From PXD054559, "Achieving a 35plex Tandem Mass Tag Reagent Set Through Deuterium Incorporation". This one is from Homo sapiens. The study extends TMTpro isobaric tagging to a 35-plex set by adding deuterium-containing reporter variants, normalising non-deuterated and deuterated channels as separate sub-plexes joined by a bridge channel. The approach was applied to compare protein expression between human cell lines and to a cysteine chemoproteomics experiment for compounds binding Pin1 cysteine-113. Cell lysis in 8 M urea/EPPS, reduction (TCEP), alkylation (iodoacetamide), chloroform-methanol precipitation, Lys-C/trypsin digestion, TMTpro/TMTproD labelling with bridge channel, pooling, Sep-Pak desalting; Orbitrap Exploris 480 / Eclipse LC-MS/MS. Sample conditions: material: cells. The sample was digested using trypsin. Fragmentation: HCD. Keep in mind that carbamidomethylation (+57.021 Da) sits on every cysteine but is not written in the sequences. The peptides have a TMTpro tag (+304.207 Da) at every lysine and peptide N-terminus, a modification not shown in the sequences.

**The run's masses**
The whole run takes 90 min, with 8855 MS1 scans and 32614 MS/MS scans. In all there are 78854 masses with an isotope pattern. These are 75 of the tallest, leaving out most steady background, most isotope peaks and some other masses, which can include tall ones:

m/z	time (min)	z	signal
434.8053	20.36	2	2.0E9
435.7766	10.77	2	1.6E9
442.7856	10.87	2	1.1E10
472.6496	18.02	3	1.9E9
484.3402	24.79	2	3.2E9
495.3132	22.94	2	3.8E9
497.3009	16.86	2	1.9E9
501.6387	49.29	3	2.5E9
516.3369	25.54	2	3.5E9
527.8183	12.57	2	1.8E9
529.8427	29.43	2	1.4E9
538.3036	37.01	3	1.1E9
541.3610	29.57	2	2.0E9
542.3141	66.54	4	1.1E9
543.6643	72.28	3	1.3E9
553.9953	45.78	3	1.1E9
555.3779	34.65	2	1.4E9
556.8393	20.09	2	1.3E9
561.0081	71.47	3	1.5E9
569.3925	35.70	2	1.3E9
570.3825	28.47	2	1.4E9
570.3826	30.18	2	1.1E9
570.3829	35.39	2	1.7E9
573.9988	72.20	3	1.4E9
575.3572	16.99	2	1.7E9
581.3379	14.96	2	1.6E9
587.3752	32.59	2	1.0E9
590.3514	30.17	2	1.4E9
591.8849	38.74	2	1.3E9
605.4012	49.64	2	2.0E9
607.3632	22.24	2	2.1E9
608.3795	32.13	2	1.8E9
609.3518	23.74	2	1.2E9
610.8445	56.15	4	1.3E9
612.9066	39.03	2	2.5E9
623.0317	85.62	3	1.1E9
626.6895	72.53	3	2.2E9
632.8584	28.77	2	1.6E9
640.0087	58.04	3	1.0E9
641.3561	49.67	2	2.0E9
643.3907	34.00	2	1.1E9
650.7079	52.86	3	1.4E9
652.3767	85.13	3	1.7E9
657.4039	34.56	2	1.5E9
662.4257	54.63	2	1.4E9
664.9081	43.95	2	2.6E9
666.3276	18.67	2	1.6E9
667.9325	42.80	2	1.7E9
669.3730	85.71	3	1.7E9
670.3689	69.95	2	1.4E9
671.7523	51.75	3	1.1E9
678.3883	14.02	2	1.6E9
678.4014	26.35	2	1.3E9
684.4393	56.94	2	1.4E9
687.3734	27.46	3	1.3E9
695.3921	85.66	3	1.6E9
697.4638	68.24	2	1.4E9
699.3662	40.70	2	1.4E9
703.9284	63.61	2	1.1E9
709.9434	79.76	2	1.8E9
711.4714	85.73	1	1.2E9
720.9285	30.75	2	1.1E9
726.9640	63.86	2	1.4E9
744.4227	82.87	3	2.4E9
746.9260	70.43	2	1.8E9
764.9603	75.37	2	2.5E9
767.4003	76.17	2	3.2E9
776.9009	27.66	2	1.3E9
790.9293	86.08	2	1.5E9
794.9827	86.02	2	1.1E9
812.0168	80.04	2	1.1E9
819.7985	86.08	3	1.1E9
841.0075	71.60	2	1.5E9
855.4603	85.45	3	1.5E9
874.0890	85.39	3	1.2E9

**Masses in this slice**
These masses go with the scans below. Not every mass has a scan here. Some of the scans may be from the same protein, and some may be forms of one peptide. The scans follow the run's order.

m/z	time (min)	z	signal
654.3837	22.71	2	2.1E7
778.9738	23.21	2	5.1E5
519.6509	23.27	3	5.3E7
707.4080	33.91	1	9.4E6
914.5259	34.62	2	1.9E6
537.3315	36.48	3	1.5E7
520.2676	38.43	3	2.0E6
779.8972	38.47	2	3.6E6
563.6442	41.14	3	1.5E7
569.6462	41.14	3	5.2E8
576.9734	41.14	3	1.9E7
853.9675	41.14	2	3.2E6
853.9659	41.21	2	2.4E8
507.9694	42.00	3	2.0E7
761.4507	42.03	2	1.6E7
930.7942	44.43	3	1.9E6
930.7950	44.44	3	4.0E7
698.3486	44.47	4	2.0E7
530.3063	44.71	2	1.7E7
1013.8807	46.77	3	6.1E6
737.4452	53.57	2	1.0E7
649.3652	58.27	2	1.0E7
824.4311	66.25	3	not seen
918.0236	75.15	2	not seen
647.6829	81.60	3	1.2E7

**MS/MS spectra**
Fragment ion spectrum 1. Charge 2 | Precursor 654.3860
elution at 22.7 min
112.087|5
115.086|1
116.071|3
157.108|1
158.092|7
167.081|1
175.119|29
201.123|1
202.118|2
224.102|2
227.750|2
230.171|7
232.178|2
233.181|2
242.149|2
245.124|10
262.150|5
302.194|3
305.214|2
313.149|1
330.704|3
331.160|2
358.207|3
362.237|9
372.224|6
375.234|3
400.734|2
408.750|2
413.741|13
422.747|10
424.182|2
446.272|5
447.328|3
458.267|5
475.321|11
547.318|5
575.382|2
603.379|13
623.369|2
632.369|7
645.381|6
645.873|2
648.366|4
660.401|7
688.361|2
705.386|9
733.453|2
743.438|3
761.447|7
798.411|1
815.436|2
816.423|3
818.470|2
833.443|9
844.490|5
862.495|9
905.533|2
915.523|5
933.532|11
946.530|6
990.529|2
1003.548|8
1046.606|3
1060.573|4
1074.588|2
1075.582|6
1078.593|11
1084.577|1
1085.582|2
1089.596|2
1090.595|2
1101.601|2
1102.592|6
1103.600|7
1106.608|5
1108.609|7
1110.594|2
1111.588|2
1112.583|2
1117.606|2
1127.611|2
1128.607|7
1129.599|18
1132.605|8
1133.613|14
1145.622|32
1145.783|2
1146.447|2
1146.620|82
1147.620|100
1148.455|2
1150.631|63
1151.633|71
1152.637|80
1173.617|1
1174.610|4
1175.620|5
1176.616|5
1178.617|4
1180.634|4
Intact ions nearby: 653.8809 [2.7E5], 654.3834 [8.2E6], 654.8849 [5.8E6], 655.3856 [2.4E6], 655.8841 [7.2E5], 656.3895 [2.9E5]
Matched peaks: 175.119 (y(1)+), 262.150 (y(2)+), 375.234 (y(3)+), 446.272 (y(4)+), 547.318 (y(5)+), 648.366 (y(6)+), 705.386 (y(7)+), 833.443 (y(8)+), 946.530 (y(9)+), 362.237 (b(1)+), 475.321 (b(2)+), 603.379 (b(3)+), 660.401 (b(4)+), 761.447 (b(5)+), 862.495 (b(6)+), 933.532 (b(7)+), 1046.606 (b(8)+), 157.108 (y(1)-H2O+), 158.092 (y(1)-NH3+), 245.124 (y(2)-NH3+), 358.207 (y(3)-NH3+), 688.361 (y(7)-NH3+), 815.436 (y(8)-H2O+), 816.423 (y(8)-NH3+), 743.438 (b(5)-H2O+), 844.490 (b(6)-H2O+), 915.523 (b(7)-H2O+), 447.328 (a(2)+), 575.382 (a(3)+), 733.453 (a(5)+), 905.533 (a(7)+), 645.381 (precursor-H2O++), 645.873 (precursor-NH3++), 331.160 (internal GTTA), 112.087 (imm(R-NH3)), 305.214 (intact tag)
Suggested sequence: GLQGTTALSR
Confidence: firm

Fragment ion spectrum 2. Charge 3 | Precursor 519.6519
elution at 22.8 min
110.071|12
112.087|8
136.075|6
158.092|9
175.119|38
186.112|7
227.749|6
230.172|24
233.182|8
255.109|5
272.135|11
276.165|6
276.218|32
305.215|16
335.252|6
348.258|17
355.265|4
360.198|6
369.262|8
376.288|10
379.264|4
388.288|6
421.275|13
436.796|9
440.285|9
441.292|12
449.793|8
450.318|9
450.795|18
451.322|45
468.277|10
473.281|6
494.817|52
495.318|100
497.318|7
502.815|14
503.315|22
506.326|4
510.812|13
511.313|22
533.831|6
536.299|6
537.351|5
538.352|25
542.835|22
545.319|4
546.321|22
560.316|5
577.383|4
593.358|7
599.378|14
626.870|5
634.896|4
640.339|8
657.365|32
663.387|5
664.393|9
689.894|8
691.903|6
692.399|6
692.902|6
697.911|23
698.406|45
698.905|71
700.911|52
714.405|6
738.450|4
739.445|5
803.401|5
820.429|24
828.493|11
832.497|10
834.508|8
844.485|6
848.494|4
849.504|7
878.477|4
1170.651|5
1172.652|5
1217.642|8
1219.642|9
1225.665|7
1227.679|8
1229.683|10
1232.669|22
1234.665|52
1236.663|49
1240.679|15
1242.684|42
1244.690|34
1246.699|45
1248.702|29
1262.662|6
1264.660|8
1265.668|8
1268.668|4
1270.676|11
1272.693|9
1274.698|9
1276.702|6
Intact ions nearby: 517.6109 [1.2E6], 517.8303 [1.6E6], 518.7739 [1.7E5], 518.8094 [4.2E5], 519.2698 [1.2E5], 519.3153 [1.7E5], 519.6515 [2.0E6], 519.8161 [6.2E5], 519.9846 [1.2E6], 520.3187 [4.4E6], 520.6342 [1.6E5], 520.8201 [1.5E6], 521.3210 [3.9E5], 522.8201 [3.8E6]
Matched peaks: 175.119 (y(1)+), 360.198 (y(3)+), 473.281 (y(4)+), 560.316 (y(5)+), 657.365 (y(6)+), 820.429 (y(7)+), 369.262 (b(1)++), 450.795 (b(2)++), 542.835 (b(4)++), 599.378 (b(5)++), 634.896 (b(6)++), 158.092 (y(1)-NH3+), 272.135 (y(2)-NH3+), 640.339 (y(6)-NH3+), 803.401 (y(7)-NH3+), 533.831 (b(4)-H2O++), 112.087 (imm(R-NH3)), 136.075 (imm(Y)), 305.215 (intact tag)
Suggested sequence: KYPSLANR
Confidence: good

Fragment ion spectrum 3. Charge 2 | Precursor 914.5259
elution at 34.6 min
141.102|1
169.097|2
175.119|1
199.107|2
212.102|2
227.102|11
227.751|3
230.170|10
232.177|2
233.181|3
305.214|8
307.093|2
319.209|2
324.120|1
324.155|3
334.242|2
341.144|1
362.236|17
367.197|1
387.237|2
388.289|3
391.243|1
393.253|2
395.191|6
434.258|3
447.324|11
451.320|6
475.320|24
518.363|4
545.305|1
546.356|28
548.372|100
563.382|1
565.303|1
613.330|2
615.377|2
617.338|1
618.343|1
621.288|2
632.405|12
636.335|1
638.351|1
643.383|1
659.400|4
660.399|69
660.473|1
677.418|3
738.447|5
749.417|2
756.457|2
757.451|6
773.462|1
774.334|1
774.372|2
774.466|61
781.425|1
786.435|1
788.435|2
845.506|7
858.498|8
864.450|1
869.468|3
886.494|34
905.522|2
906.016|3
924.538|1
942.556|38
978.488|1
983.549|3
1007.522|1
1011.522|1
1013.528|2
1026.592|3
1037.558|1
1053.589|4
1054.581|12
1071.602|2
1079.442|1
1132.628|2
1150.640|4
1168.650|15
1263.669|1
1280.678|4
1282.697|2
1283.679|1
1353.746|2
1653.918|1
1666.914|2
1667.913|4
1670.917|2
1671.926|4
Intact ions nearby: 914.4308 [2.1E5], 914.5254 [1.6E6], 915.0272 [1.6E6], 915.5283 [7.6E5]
Matched peaks: 451.320 (y(1)+), 548.372 (y(2)+), 677.418 (y(3)+), 774.466 (y(4)+), 845.506 (y(5)+), 942.556 (y(6)+), 1071.602 (y(7)+), 1168.650 (y(8)+), 1282.697 (y(9)+), 362.236 (b(1)+), 475.320 (b(2)+), 546.356 (b(3)+), 660.399 (b(4)+), 757.451 (b(5)+), 886.494 (b(6)+), 983.549 (b(7)+), 1054.581 (b(8)+), 1280.678 (b(10)+), 659.400 (y(3)-H2O+), 756.457 (y(4)-H2O+), 924.538 (y(6)-H2O+), 1053.589 (y(7)-H2O+), 1150.640 (y(8)-H2O+), 869.468 (b(6)-NH3+), 1037.558 (b(8)-NH3+), 334.242 (a(1)+), 447.324 (a(2)+), 518.363 (a(3)+), 632.405 (a(4)+), 858.498 (a(6)+), 1026.592 (a(8)+), 905.522 (precursor-H2O++), 906.016 (precursor-NH3++), 141.102 (internal PA-CO), 169.097 (internal PA), 199.107 (internal PE-CO), 212.102 (internal NP), 227.102 (internal PE), 324.155 (internal PEP), 341.144 (internal NPE), 395.191 (internal PEPA), 621.288 (internal PEPAPE), 305.214 (intact tag)
Suggested sequence: GLANPEPAPEPK
Confidence: firm

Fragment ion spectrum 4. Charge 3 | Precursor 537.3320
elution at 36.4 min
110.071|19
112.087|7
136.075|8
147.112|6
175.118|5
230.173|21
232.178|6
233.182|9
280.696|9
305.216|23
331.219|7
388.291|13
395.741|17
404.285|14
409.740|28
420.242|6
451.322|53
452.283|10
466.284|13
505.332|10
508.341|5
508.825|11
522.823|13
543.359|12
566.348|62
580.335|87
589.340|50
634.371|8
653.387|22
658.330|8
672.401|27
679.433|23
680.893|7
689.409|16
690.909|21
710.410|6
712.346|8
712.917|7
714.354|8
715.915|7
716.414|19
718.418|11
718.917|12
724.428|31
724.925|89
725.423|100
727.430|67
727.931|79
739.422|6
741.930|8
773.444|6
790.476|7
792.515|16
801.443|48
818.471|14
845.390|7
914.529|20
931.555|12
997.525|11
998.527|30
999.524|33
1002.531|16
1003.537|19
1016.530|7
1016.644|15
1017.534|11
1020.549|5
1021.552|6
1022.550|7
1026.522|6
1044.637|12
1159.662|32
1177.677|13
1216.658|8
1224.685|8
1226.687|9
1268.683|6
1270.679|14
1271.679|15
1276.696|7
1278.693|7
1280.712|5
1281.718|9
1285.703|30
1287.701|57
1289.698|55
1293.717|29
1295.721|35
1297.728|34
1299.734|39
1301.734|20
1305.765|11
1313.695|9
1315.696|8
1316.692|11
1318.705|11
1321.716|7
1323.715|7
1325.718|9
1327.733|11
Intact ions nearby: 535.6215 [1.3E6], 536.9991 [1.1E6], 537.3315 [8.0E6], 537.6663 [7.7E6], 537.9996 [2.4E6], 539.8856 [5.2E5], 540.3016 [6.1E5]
Matched peaks: 451.322 (y(1)+), 566.348 (y(2)+), 679.433 (y(3)+), 792.515 (y(4)+), 404.285 (b(1)+), 280.696 (b(2)++), 818.471 (b(4)+), 409.740 (b(4)++), 931.555 (b(5)+), 466.284 (b(5)++), 1044.637 (b(6)+), 522.823 (b(6)++), 1159.662 (b(7)+), 580.335 (b(7)++), 331.219 (y(3)-H2O++), 452.283 (y(5)-H2O++), 543.359 (b(2)-NH3+), 672.401 (b(3)-NH3+), 801.443 (b(4)-NH3+), 914.529 (b(5)-NH3+), 790.476 (a(4)+), 1016.644 (a(6)+), 112.087 (imm(R-NH3)), 305.216 (intact tag)
Suggested sequence: VREELIDK
Confidence: good

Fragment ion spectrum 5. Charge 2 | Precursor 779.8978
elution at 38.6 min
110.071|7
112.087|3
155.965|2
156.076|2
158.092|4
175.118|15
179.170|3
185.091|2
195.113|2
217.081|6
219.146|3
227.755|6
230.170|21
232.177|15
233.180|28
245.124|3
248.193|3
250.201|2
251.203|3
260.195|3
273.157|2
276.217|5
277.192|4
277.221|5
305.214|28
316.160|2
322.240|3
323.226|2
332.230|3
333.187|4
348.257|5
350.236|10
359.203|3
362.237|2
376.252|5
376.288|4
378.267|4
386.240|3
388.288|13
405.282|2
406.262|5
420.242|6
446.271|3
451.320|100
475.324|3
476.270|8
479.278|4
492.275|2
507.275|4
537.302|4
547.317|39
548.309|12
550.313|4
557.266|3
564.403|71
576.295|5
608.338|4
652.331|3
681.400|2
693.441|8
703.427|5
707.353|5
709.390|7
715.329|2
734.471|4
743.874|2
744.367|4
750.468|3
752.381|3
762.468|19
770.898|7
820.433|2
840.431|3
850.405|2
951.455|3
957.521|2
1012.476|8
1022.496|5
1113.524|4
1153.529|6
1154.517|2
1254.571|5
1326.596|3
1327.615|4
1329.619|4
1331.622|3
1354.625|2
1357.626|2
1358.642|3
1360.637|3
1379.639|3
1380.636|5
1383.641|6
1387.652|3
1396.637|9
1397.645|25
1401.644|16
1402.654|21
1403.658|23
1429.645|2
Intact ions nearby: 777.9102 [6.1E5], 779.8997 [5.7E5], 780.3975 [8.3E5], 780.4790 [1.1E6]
Matched peaks: 175.118 (y(1)+), 333.187 (y(3)+), 446.271 (y(4)+), 547.317 (y(5)+), 850.405 (y(8)+), 951.455 (y(9)+), 1022.496 (y(10)+), 1153.529 (y(11)+), 406.262 (b(1)+), 537.302 (b(2)+), 608.338 (b(3)+), 709.390 (b(4)+), 840.431 (b(5)+), 1012.476 (b(7)+), 1113.524 (b(8)+), 158.092 (y(1)-NH3+), 245.124 (y(2)-NH3+), 316.160 (y(3)-NH3+), 378.267 (a(1)+), 770.898 (precursor-H2O++), 112.087 (imm(R-NH3)), 305.214 (intact tag)
Suggested sequence: TMATMGDTLASR
Confidence: firm

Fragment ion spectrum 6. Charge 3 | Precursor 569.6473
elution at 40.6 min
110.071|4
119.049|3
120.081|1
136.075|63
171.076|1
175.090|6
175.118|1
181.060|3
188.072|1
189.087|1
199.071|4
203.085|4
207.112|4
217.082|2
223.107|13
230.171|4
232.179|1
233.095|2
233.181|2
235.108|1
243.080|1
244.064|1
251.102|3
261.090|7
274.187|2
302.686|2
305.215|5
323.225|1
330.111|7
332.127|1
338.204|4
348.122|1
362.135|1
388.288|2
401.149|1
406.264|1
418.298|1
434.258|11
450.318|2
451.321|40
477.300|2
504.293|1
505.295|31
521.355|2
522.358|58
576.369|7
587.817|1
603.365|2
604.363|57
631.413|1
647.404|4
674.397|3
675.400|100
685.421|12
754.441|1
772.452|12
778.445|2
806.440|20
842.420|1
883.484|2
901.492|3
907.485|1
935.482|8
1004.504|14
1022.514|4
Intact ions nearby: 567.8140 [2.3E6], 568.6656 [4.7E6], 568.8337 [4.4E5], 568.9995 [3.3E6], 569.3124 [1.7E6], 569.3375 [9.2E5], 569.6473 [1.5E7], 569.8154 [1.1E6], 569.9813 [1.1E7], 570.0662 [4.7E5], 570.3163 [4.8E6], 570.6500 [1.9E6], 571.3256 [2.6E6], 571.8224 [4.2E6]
Matched peaks: 451.321 (y(1)+), 522.358 (y(2)+), 685.421 (y(3)+), 772.452 (y(4)+), 901.492 (y(5)+), 434.258 (b(1)+), 505.295 (b(2)+), 604.363 (b(3)+), 675.400 (b(4)+), 806.440 (b(5)+), 935.482 (b(6)+), 1022.514 (b(7)+), 754.441 (y(4)-H2O+), 883.484 (y(5)-H2O+), 1004.504 (b(7)-H2O+), 406.264 (a(1)+), 477.300 (a(2)+), 576.369 (a(3)+), 647.404 (a(4)+), 778.445 (a(5)+), 907.485 (a(6)+), 175.090 (internal AM-CO), 189.087 (internal ES-CO), 199.071 (internal ES-H2O), 203.085 (internal AM), 207.112 (internal YA-CO), 217.082 (internal ES), 223.107 (internal SY-CO), 233.095 (internal ME-CO), 235.108 (internal YA), 243.080 (internal ME-H2O), 251.102 (internal SY), 261.090 (internal ME), 330.111 (internal MES-H2O), 332.127 (internal AME), 348.122 (internal MES), 136.075 (imm(Y)), 305.215 (intact tag)
Suggested sequence: EAVAMESYAK
Confidence: firm

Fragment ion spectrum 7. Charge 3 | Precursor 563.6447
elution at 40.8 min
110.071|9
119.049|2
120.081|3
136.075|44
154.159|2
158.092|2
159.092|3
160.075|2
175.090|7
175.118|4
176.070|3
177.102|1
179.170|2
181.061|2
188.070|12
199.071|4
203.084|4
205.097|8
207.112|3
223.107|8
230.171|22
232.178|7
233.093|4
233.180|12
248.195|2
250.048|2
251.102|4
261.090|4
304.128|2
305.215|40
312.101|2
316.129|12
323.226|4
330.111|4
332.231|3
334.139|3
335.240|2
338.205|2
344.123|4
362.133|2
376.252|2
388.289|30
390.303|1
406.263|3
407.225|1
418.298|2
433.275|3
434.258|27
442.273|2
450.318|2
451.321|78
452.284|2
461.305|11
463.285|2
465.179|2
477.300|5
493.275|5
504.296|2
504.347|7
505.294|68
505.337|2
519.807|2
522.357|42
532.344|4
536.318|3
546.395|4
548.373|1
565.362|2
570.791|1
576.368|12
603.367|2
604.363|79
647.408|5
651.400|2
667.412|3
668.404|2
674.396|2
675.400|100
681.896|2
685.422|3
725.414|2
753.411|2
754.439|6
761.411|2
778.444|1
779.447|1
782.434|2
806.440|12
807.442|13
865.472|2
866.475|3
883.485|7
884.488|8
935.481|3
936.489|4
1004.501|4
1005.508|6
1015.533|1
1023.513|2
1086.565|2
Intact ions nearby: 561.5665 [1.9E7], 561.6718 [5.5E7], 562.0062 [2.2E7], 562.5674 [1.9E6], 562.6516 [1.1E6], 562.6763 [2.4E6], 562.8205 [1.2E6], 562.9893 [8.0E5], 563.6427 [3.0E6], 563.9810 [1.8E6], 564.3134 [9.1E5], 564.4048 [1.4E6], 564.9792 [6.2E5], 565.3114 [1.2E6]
Relative to scan 6, the neutral mass is about 18.01 Da lighter. Shared peaks include that scan's b(2)+, b(3)+, b(4)+, b(5)+, b(6)+, y(1)+, y(2)+ and y(3)+. Shifted by that mass: scan 6's b(7)+ to 1004.501, y(4)+ to 754.439, y(5)+ to 883.485.
Matched peaks: 451.321 (y(1)+), 522.357 (y(2)+), 685.422 (y(3)+), 754.439 (y(4)+), 883.485 (y(5)+), 434.258 (b(1)+), 505.294 (b(2)+), 604.363 (b(3)+), 675.400 (b(4)+), 806.440 (b(5)+), 935.481 (b(6)+), 1004.501 (b(7)+), 504.347 (y(2)-H2O+), 667.412 (y(3)-H2O+), 865.472 (y(5)-H2O+), 406.263 (a(1)+), 477.300 (a(2)+), 576.368 (a(3)+), 647.408 (a(4)+), 778.444 (a(5)+), 175.090 (internal AM-CO), 181.061 (internal ES[Dehydrated]-H2O), 199.071 (internal ES[Dehydrated]), 203.084 (internal AM), 205.097 (internal S[Dehydrated]Y-CO), 233.093 (internal S[Dehydrated]Y), 261.090 (internal ME), 304.128 (internal S[Dehydrated]YA), 312.101 (internal MES[Dehydrated]-H2O), 330.111 (internal MES[Dehydrated]), 344.123 (internal ES[Dehydrated]Y-H2O), 362.133 (internal ES[Dehydrated]Y), 136.075 (imm(Y)), 305.215 (intact tag), 779.447 (a(5)+ isotope), 884.488 (y(5)+ isotope)
Suggested sequence: EAVAMES[Dehydrated]YAK
Confidence: good

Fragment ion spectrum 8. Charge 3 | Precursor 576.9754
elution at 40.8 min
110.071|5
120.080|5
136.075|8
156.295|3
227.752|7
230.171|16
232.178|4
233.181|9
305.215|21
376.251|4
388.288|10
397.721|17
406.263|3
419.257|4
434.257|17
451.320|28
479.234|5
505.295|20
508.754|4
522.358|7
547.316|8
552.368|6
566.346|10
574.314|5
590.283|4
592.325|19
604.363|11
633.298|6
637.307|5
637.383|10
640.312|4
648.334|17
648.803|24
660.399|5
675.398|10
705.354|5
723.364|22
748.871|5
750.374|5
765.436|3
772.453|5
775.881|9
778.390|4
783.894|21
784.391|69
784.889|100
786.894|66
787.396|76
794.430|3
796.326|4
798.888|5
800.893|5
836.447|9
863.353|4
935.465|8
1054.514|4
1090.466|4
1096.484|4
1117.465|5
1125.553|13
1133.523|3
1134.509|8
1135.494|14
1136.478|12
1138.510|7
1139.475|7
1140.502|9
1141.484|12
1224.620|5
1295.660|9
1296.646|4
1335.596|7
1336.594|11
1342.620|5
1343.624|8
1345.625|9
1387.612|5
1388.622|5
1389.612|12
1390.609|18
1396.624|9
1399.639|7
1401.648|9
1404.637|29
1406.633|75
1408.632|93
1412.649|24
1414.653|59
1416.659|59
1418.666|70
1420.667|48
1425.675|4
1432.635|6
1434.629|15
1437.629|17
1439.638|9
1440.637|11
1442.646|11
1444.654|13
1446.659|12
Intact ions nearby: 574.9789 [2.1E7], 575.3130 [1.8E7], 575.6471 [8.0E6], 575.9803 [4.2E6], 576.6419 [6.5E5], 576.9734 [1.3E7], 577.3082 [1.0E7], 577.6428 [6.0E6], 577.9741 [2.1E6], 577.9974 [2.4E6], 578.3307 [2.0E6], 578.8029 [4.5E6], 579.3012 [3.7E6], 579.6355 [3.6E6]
Matched peaks: nothing assigned
Suggested sequence: unknown

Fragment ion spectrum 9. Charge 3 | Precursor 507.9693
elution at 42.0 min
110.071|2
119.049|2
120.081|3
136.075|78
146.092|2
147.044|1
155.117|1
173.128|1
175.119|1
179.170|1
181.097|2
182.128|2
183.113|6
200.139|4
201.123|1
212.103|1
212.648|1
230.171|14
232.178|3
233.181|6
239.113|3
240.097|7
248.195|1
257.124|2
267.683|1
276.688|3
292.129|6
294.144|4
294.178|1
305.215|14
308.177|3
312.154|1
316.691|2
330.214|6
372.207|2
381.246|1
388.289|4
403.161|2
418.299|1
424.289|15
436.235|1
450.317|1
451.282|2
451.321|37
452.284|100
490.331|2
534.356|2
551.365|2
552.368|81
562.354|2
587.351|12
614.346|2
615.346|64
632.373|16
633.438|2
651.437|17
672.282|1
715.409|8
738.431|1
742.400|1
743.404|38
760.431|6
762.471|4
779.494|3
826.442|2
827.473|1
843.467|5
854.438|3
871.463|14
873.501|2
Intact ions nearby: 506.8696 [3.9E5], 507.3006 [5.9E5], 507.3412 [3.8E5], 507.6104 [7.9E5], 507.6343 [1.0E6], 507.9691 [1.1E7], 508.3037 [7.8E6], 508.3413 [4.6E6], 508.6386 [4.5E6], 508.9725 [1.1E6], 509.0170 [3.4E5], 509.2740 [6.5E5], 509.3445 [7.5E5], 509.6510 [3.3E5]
Matched peaks: 451.321 (y(1)+), 552.368 (y(2)+), 276.688 (y(2)++), 651.437 (y(3)+), 779.494 (y(4)+), 452.284 (b(1)+), 615.346 (b(2)+), 743.404 (b(3)+), 871.463 (b(4)+), 534.356 (y(2)-H2O+), 267.683 (y(2)-H2O++), 762.471 (y(4)-NH3+), 381.246 (y(4)-H2O++), 854.438 (b(4)-NH3+), 424.289 (a(1)+), 587.351 (a(2)+), 715.409 (a(3)+), 843.467 (a(4)+), 173.128 (internal VT-CO), 183.113 (internal VT-H2O), 201.123 (internal VT), 257.124 (internal QQ), 292.129 (internal YQ), 120.081 (imm(F)), 136.075 (imm(Y)), 305.215 (intact tag)
Suggested sequence: FYQQVTK
Confidence: firm

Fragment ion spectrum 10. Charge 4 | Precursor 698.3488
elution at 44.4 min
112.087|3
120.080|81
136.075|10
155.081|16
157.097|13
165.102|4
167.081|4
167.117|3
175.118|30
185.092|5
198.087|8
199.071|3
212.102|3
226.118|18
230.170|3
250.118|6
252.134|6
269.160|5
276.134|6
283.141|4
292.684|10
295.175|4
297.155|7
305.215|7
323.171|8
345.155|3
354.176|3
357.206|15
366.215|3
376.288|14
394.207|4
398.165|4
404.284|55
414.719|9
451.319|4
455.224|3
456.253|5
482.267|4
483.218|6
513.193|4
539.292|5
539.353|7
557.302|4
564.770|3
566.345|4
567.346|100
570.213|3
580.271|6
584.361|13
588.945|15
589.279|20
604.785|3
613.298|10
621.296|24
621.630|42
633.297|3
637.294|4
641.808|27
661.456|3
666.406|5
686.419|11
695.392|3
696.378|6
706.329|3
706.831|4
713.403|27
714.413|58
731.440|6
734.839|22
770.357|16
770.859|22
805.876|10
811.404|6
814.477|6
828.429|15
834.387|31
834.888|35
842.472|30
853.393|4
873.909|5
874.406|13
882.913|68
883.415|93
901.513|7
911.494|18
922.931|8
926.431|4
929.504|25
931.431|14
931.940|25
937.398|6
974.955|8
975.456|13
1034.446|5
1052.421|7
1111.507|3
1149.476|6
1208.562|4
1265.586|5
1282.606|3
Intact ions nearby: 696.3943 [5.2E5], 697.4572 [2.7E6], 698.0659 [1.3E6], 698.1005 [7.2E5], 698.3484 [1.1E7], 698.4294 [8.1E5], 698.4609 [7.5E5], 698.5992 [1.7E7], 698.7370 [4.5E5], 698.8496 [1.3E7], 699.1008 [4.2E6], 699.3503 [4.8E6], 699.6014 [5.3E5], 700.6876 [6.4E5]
Matched peaks: 175.118 (y(1)+), 584.361 (y(5)+), 292.684 (y(5)++), 713.403 (y(6)+), 357.206 (y(6)++), 828.429 (y(7)+), 414.719 (y(7)++), 564.770 (y(11)++), 613.298 (y(12)++), 1282.606 (y(13)+), 641.808 (y(13)++), 706.329 (y(14)++), 734.839 (y(15)++), 770.357 (y(16)++), 805.876 (y(17)++), 834.387 (y(18)++), 882.913 (y(19)++), 588.945 (y(19)+++), 621.296 (y(20)+++), 974.955 (y(21)++), 404.284 (b(1)+), 567.346 (b(2)+), 714.413 (b(3)+), 842.472 (b(4)+), 929.504 (b(5)+), 695.392 (y(6)-H2O+), 696.378 (y(6)-NH3+), 811.404 (y(7)-NH3+), 926.431 (y(8)-NH3+), 1111.507 (y(11)-NH3+), 1208.562 (y(12)-NH3+), 604.785 (y(12)-NH3++), 1265.586 (y(13)-NH3+), 633.297 (y(13)-NH3++), 873.909 (y(19)-H2O++), 874.406 (y(19)-NH3++), 922.931 (y(20)-NH3++), 911.494 (b(5)-H2O+), 376.288 (a(1)+), 539.353 (a(2)+), 686.419 (a(3)+), 814.477 (a(4)+), 901.513 (a(5)+), 155.081 (internal PG), 157.097 (internal SP-CO), 167.081 (internal SP-H2O), 185.092 (internal SP), 212.102 (internal GPG), 226.118 (internal PGA), 252.134 (internal PPG), 276.134 (internal FQ), 283.141 (internal PGGA), 297.155 (internal PGAA), 323.171 (internal PPGA), 354.176 (internal PGAAG), 394.207 (internal PPGAA), 398.165 (internal PGGAD), 483.218 (internal PGAAGE), 513.193 (internal PGGADD), 112.087 (imm(R-NH3)), 120.080 (imm(F)), 136.075 (imm(Y)), 305.215 (intact tag), 589.279 (y(19)+++ isotope), 621.630 (y(20)+++ isotope), 706.831 (y(14)++ isotope), 770.859 (y(16)++ isotope), 834.888 (y(18)++ isotope), 883.415 (y(19)++ isotope), 975.456 (y(21)++ isotope)
Suggested sequence: VYFQSPPGAAGEGPGGADDEGPVRR
Confidence: firm

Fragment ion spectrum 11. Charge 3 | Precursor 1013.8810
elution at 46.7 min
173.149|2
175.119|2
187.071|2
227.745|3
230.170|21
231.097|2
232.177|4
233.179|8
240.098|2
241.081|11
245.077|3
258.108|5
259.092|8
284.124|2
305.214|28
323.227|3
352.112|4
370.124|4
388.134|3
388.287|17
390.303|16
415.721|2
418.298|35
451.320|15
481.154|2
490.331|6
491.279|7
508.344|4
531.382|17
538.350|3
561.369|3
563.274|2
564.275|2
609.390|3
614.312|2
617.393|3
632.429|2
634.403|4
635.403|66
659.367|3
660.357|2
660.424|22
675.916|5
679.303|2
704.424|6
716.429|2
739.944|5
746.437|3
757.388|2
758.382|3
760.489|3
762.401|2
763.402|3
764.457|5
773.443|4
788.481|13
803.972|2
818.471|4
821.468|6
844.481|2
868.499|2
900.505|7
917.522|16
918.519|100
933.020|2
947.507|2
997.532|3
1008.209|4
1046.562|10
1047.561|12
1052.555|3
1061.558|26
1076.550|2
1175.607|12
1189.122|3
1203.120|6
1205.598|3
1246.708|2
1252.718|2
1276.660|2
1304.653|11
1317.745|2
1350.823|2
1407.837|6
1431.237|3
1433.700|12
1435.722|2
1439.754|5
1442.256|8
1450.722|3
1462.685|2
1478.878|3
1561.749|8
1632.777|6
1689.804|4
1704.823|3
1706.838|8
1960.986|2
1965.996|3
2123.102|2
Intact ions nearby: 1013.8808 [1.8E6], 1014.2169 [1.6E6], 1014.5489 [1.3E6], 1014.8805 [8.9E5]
Matched peaks: 451.320 (y(1)+), 538.350 (y(2)+), 635.403 (y(3)+), 821.468 (y(5)+), 918.519 (y(6)+), 1350.823 (y(7)+), 675.916 (y(7)++), 1407.837 (y(8)+), 704.424 (y(8)++), 1478.878 (y(9)+), 739.944 (y(9)++), 803.972 (y(10)++), 868.499 (y(11)++), 933.020 (y(12)++), 997.532 (y(13)++), 2123.102 (y(14)+), 418.298 (b(1)+), 531.382 (b(2)+), 660.424 (b(3)+), 788.481 (b(4)+), 917.522 (b(5)+), 1046.562 (b(6)+), 1175.607 (b(7)+), 1304.653 (b(8)+), 1433.700 (b(9)+), 1561.749 (b(10)+), 1632.777 (b(11)+), 1689.804 (b(12)+), 1061.558 (b(13)++), 1203.120 (b(16)++), 617.393 (y(3)-H2O+), 746.437 (y(4)-H2O+), 900.505 (b(5)-NH3+), 1052.555 (b(13)-H2O++), 390.303 (a(1)+), 632.429 (a(3)+), 760.489 (a(4)+), 1276.660 (a(8)+), 1008.209 (precursor-NH3+++), 187.071 (internal GE), 231.097 (internal EE-CO), 240.098 (internal EQ-H2O), 241.081 (internal EE-H2O), 258.108 (internal EQ), 259.092 (internal EE), 284.124 (internal PGE), 370.124 (internal EEE-H2O), 388.134 (internal EEE), 490.331 (internal GK), 561.369 (internal AGK), 716.429 (internal KPGE), 305.214 (intact tag), 1047.561 (b(6)+ isotope)
Suggested sequence: ILEQEEEEEQAGKPGEPSK
Confidence: firm

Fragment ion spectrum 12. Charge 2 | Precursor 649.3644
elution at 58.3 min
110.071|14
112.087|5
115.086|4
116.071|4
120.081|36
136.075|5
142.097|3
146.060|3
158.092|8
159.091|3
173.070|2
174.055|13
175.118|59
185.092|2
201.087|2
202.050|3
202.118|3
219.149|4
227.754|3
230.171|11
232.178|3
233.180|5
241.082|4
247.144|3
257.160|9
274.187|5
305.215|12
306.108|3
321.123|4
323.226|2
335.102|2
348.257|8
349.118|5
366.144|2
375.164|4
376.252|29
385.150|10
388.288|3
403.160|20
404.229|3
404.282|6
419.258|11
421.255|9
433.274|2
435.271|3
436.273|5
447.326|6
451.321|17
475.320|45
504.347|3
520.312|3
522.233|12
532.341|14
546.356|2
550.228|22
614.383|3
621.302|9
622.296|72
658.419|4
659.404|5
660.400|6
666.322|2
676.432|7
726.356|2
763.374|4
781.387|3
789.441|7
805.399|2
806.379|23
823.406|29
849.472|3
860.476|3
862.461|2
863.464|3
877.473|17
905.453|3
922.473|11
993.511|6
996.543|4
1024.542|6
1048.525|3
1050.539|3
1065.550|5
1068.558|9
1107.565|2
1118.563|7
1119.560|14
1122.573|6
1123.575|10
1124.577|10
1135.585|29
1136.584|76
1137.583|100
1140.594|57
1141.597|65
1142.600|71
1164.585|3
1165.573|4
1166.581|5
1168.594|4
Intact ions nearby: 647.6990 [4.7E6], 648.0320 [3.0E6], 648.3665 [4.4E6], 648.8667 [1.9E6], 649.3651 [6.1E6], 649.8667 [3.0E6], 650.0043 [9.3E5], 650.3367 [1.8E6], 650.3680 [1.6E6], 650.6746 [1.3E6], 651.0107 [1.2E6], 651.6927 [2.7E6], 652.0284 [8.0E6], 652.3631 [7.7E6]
Matched peaks: 175.118 (y(1)+), 274.187 (y(2)+), 421.255 (y(3)+), 726.356 (y(5)+), 823.406 (y(6)+), 922.473 (y(7)+), 376.252 (b(1)+), 475.320 (b(2)+), 659.404 (b(4)+), 877.473 (b(5)+), 1024.542 (b(6)+), 158.092 (y(1)-NH3+), 257.160 (y(2)-NH3+), 404.229 (y(3)-NH3+), 622.296 (y(4)-NH3+), 805.399 (y(6)-H2O+), 806.379 (y(6)-NH3+), 905.453 (y(7)-NH3+), 348.257 (a(1)+), 447.326 (a(2)+), 849.472 (a(5)+), 996.543 (a(6)+), 385.150 (internal PSW[Dioxidation]-H2O), 403.160 (internal PSW[Dioxidation]), 550.228 (internal PSW[Dioxidation]F), 112.087 (imm(R-NH3)), 120.081 (imm(F)), 159.091 (imm(W)), 305.215 (intact tag)
Suggested sequence: AVPSW[Dioxidation]FVR
Confidence: good

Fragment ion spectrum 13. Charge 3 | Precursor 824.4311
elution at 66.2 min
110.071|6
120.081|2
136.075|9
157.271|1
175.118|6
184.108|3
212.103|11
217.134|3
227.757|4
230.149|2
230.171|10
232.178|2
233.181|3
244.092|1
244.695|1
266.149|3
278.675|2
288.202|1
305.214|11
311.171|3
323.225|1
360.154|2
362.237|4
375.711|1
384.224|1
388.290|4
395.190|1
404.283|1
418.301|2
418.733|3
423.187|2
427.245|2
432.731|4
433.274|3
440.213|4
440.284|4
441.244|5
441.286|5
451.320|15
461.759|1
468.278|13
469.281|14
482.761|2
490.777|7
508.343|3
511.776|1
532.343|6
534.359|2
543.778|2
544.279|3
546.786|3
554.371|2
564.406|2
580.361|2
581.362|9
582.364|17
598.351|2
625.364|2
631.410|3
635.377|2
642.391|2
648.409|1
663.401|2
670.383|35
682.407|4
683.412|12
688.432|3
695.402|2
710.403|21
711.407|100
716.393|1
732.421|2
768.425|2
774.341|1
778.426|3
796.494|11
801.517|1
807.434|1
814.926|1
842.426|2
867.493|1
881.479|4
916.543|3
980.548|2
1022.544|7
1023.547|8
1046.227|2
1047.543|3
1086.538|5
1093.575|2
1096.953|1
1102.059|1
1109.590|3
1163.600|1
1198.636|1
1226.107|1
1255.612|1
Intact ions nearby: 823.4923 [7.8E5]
Matched peaks: 451.320 (y(1)+), 598.351 (y(2)+), 842.426 (y(4)+), 1086.538 (y(6)+), 543.778 (y(6)++), 362.237 (b(1)+), 670.383 (b(4)+), 881.479 (b(6)+), 980.548 (b(7)+), 1109.590 (b(8)+), 534.359 (y(2)-CH4SO+), 663.401 (y(3)-CH4SO+), 778.426 (y(4)-CH4SO+), 1022.544 (y(6)-CH4SO+), 511.776 (y(6)-CH4SO++), 642.391 (a(4)+), 120.081 (imm(F)), 136.075 (imm(Y)), 305.214 (intact tag), 544.279 (y(6)++ isotope), 1023.547 (y(6)-CH4SO+ isotope)
Suggested sequence: GPPNPNVEYIPFDEM[Oxidation]K
Confidence: firm

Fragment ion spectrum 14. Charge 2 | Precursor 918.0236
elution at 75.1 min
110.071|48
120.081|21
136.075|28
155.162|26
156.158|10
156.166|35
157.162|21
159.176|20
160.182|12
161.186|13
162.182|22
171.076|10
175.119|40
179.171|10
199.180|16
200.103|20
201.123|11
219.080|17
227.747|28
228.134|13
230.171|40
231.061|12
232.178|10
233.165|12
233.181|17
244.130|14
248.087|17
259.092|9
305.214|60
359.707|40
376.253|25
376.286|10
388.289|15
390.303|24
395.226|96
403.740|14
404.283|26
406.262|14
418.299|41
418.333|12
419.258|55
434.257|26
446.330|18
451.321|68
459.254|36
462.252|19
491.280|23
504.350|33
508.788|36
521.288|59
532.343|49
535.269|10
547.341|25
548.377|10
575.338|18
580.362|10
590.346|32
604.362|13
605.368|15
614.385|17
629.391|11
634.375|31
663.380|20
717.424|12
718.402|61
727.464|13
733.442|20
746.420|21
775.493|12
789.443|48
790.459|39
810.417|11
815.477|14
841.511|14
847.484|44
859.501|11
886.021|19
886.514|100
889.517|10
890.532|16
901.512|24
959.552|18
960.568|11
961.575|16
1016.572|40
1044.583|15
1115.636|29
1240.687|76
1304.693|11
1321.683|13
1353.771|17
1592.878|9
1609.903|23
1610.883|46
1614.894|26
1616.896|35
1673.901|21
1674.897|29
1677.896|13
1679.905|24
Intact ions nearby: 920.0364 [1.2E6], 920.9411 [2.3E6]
Matched peaks: 451.321 (y(1)+), 614.385 (y(2)+), 727.464 (y(3)+), 841.511 (y(4)+), 418.299 (b(1)+), 532.343 (b(2)+), 663.380 (b(3)+), 810.417 (b(4)+), 746.420 (b(4)-CH4SO+), 859.501 (b(5)-CH4SO+), 1044.583 (b(7)-CH4SO+), 390.303 (a(1)+), 504.350 (a(2)+), 886.021 (precursor-CH4SO++), 136.075 (imm(Y)), 305.214 (intact tag)
Suggested sequence: INMM[Oxidation]LANLYK
Confidence: good
Likely also present: NIPM[Oxidation]TLELLQSTR (2+), giving 175.119 (y(1)+), 629.391 (b(3)+), 717.424 (y(6)+), 959.552 (y(8)+), 1304.693 (y(11)+)

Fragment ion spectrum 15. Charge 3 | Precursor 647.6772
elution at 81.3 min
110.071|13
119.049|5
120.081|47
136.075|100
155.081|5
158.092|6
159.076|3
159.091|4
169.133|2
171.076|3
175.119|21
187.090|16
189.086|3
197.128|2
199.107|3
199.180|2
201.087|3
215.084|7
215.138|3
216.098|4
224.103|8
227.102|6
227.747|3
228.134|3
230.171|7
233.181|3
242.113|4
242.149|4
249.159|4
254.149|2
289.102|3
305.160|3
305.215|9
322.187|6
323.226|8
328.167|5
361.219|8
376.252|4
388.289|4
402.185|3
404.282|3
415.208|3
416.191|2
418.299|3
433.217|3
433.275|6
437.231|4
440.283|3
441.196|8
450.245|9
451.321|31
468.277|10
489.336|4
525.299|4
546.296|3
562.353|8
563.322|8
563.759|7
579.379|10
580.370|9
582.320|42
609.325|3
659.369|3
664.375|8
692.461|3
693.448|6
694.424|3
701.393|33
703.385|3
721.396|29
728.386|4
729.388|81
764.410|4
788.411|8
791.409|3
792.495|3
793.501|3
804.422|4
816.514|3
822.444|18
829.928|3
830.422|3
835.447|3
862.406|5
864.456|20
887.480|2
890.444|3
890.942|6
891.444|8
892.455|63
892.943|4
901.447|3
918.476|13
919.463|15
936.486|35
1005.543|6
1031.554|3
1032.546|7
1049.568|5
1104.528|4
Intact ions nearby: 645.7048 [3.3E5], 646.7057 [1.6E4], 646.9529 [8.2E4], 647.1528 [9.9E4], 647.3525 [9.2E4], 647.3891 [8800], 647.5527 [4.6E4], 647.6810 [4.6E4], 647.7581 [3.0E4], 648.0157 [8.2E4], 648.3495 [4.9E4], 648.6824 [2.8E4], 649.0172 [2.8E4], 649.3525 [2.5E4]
Matched peaks: 175.119 (y(1)+), 322.187 (y(2)+), 450.245 (y(3)+), 664.375 (y(5)+), 721.396 (y(6)+), 822.444 (y(7)+), 936.486 (y(8)+), 1049.568 (y(9)+), 468.277 (b(1)+), 525.299 (b(2)+), 582.320 (b(3)+), 729.388 (b(4)+), 892.455 (b(5)+), 1005.543 (b(6)+), 158.092 (y(1)-NH3+), 305.160 (y(2)-NH3+), 433.217 (y(3)-NH3+), 546.296 (y(4)-NH3+), 703.385 (y(6)-H2O+), 918.476 (y(8)-H2O+), 919.463 (y(8)-NH3+), 1031.554 (y(9)-H2O+), 1032.546 (y(9)-NH3+), 440.283 (a(1)+), 701.393 (a(4)+), 864.456 (a(5)+), 159.076 (internal TG), 197.128 (internal TL-H2O), 215.138 (internal TL), 216.098 (internal NT), 228.134 (internal IN), 242.149 (internal LQ), 120.081 (imm(F)), 136.075 (imm(Y)), 305.215 (intact tag)
Suggested sequence: YGGFYINTGTLQFR
Confidence: firm

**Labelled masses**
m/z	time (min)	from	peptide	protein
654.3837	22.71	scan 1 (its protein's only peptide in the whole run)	GLQGTTALSR	HEMK2 (rests on one peptide)
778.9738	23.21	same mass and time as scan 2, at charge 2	KYPSLANR	DNM1L
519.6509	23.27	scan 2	KYPSLANR	DNM1L
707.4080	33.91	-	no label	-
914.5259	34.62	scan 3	GLANPEPAPEPK	SEC16A
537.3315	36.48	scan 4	VREELIDK	IARS1
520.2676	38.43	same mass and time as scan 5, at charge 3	TMATMGDTLASR	SEC16A
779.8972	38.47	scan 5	TMATMGDTLASR	SEC16A
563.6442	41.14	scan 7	EAVAMES[Dehydrated]YAK	CCT2
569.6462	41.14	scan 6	EAVAMESYAK	CCT2
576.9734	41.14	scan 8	no label	-
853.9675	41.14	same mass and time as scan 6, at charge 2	EAVAMESYAK	CCT2
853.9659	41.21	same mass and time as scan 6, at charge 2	EAVAMESYAK	CCT2
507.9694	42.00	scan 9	FYQQVTK	SEC16A
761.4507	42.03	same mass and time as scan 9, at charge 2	FYQQVTK	SEC16A
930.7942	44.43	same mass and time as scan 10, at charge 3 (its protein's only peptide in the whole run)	VYFQSPPGAAGEGPGGADDEGPVRR	PPP1R14B (rests on one peptide)
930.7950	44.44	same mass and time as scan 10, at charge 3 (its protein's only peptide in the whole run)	VYFQSPPGAAGEGPGGADDEGPVRR	PPP1R14B (rests on one peptide)
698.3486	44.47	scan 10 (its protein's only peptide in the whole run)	VYFQSPPGAAGEGPGGADDEGPVRR	PPP1R14B (rests on one peptide)
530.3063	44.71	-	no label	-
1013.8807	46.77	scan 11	ILEQEEEEEQAGKPGEPSK	SRRT
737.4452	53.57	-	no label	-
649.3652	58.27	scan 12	AVPSW[Dioxidation]FVR	IARS1
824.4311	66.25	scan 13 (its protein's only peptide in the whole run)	GPPNPNVEYIPFDEM[Oxidation]K	PPP4R2 (rests on one peptide)
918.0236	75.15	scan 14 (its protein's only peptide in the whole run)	INMM[Oxidation]LANLYK	ANAPC7 (rests on one peptide)
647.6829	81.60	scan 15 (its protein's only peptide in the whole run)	YGGFYINTGTLQFR	UBN2 (rests on one peptide)

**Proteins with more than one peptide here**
- Scans 3, 5 and 9: 3 peptides of Protein transport protein Sec16A (SEC16A, O15027). These scans cover residues 1040-1046, 1722-1733 and 2253-2264 of its 2357 residues.
- Scans 4 and 12: 2 peptides of Isoleucine--tRNA ligase, cytoplasmic (IARS1, P41252). These scans cover residues 411-418 and 809-816 of its 1262 residues.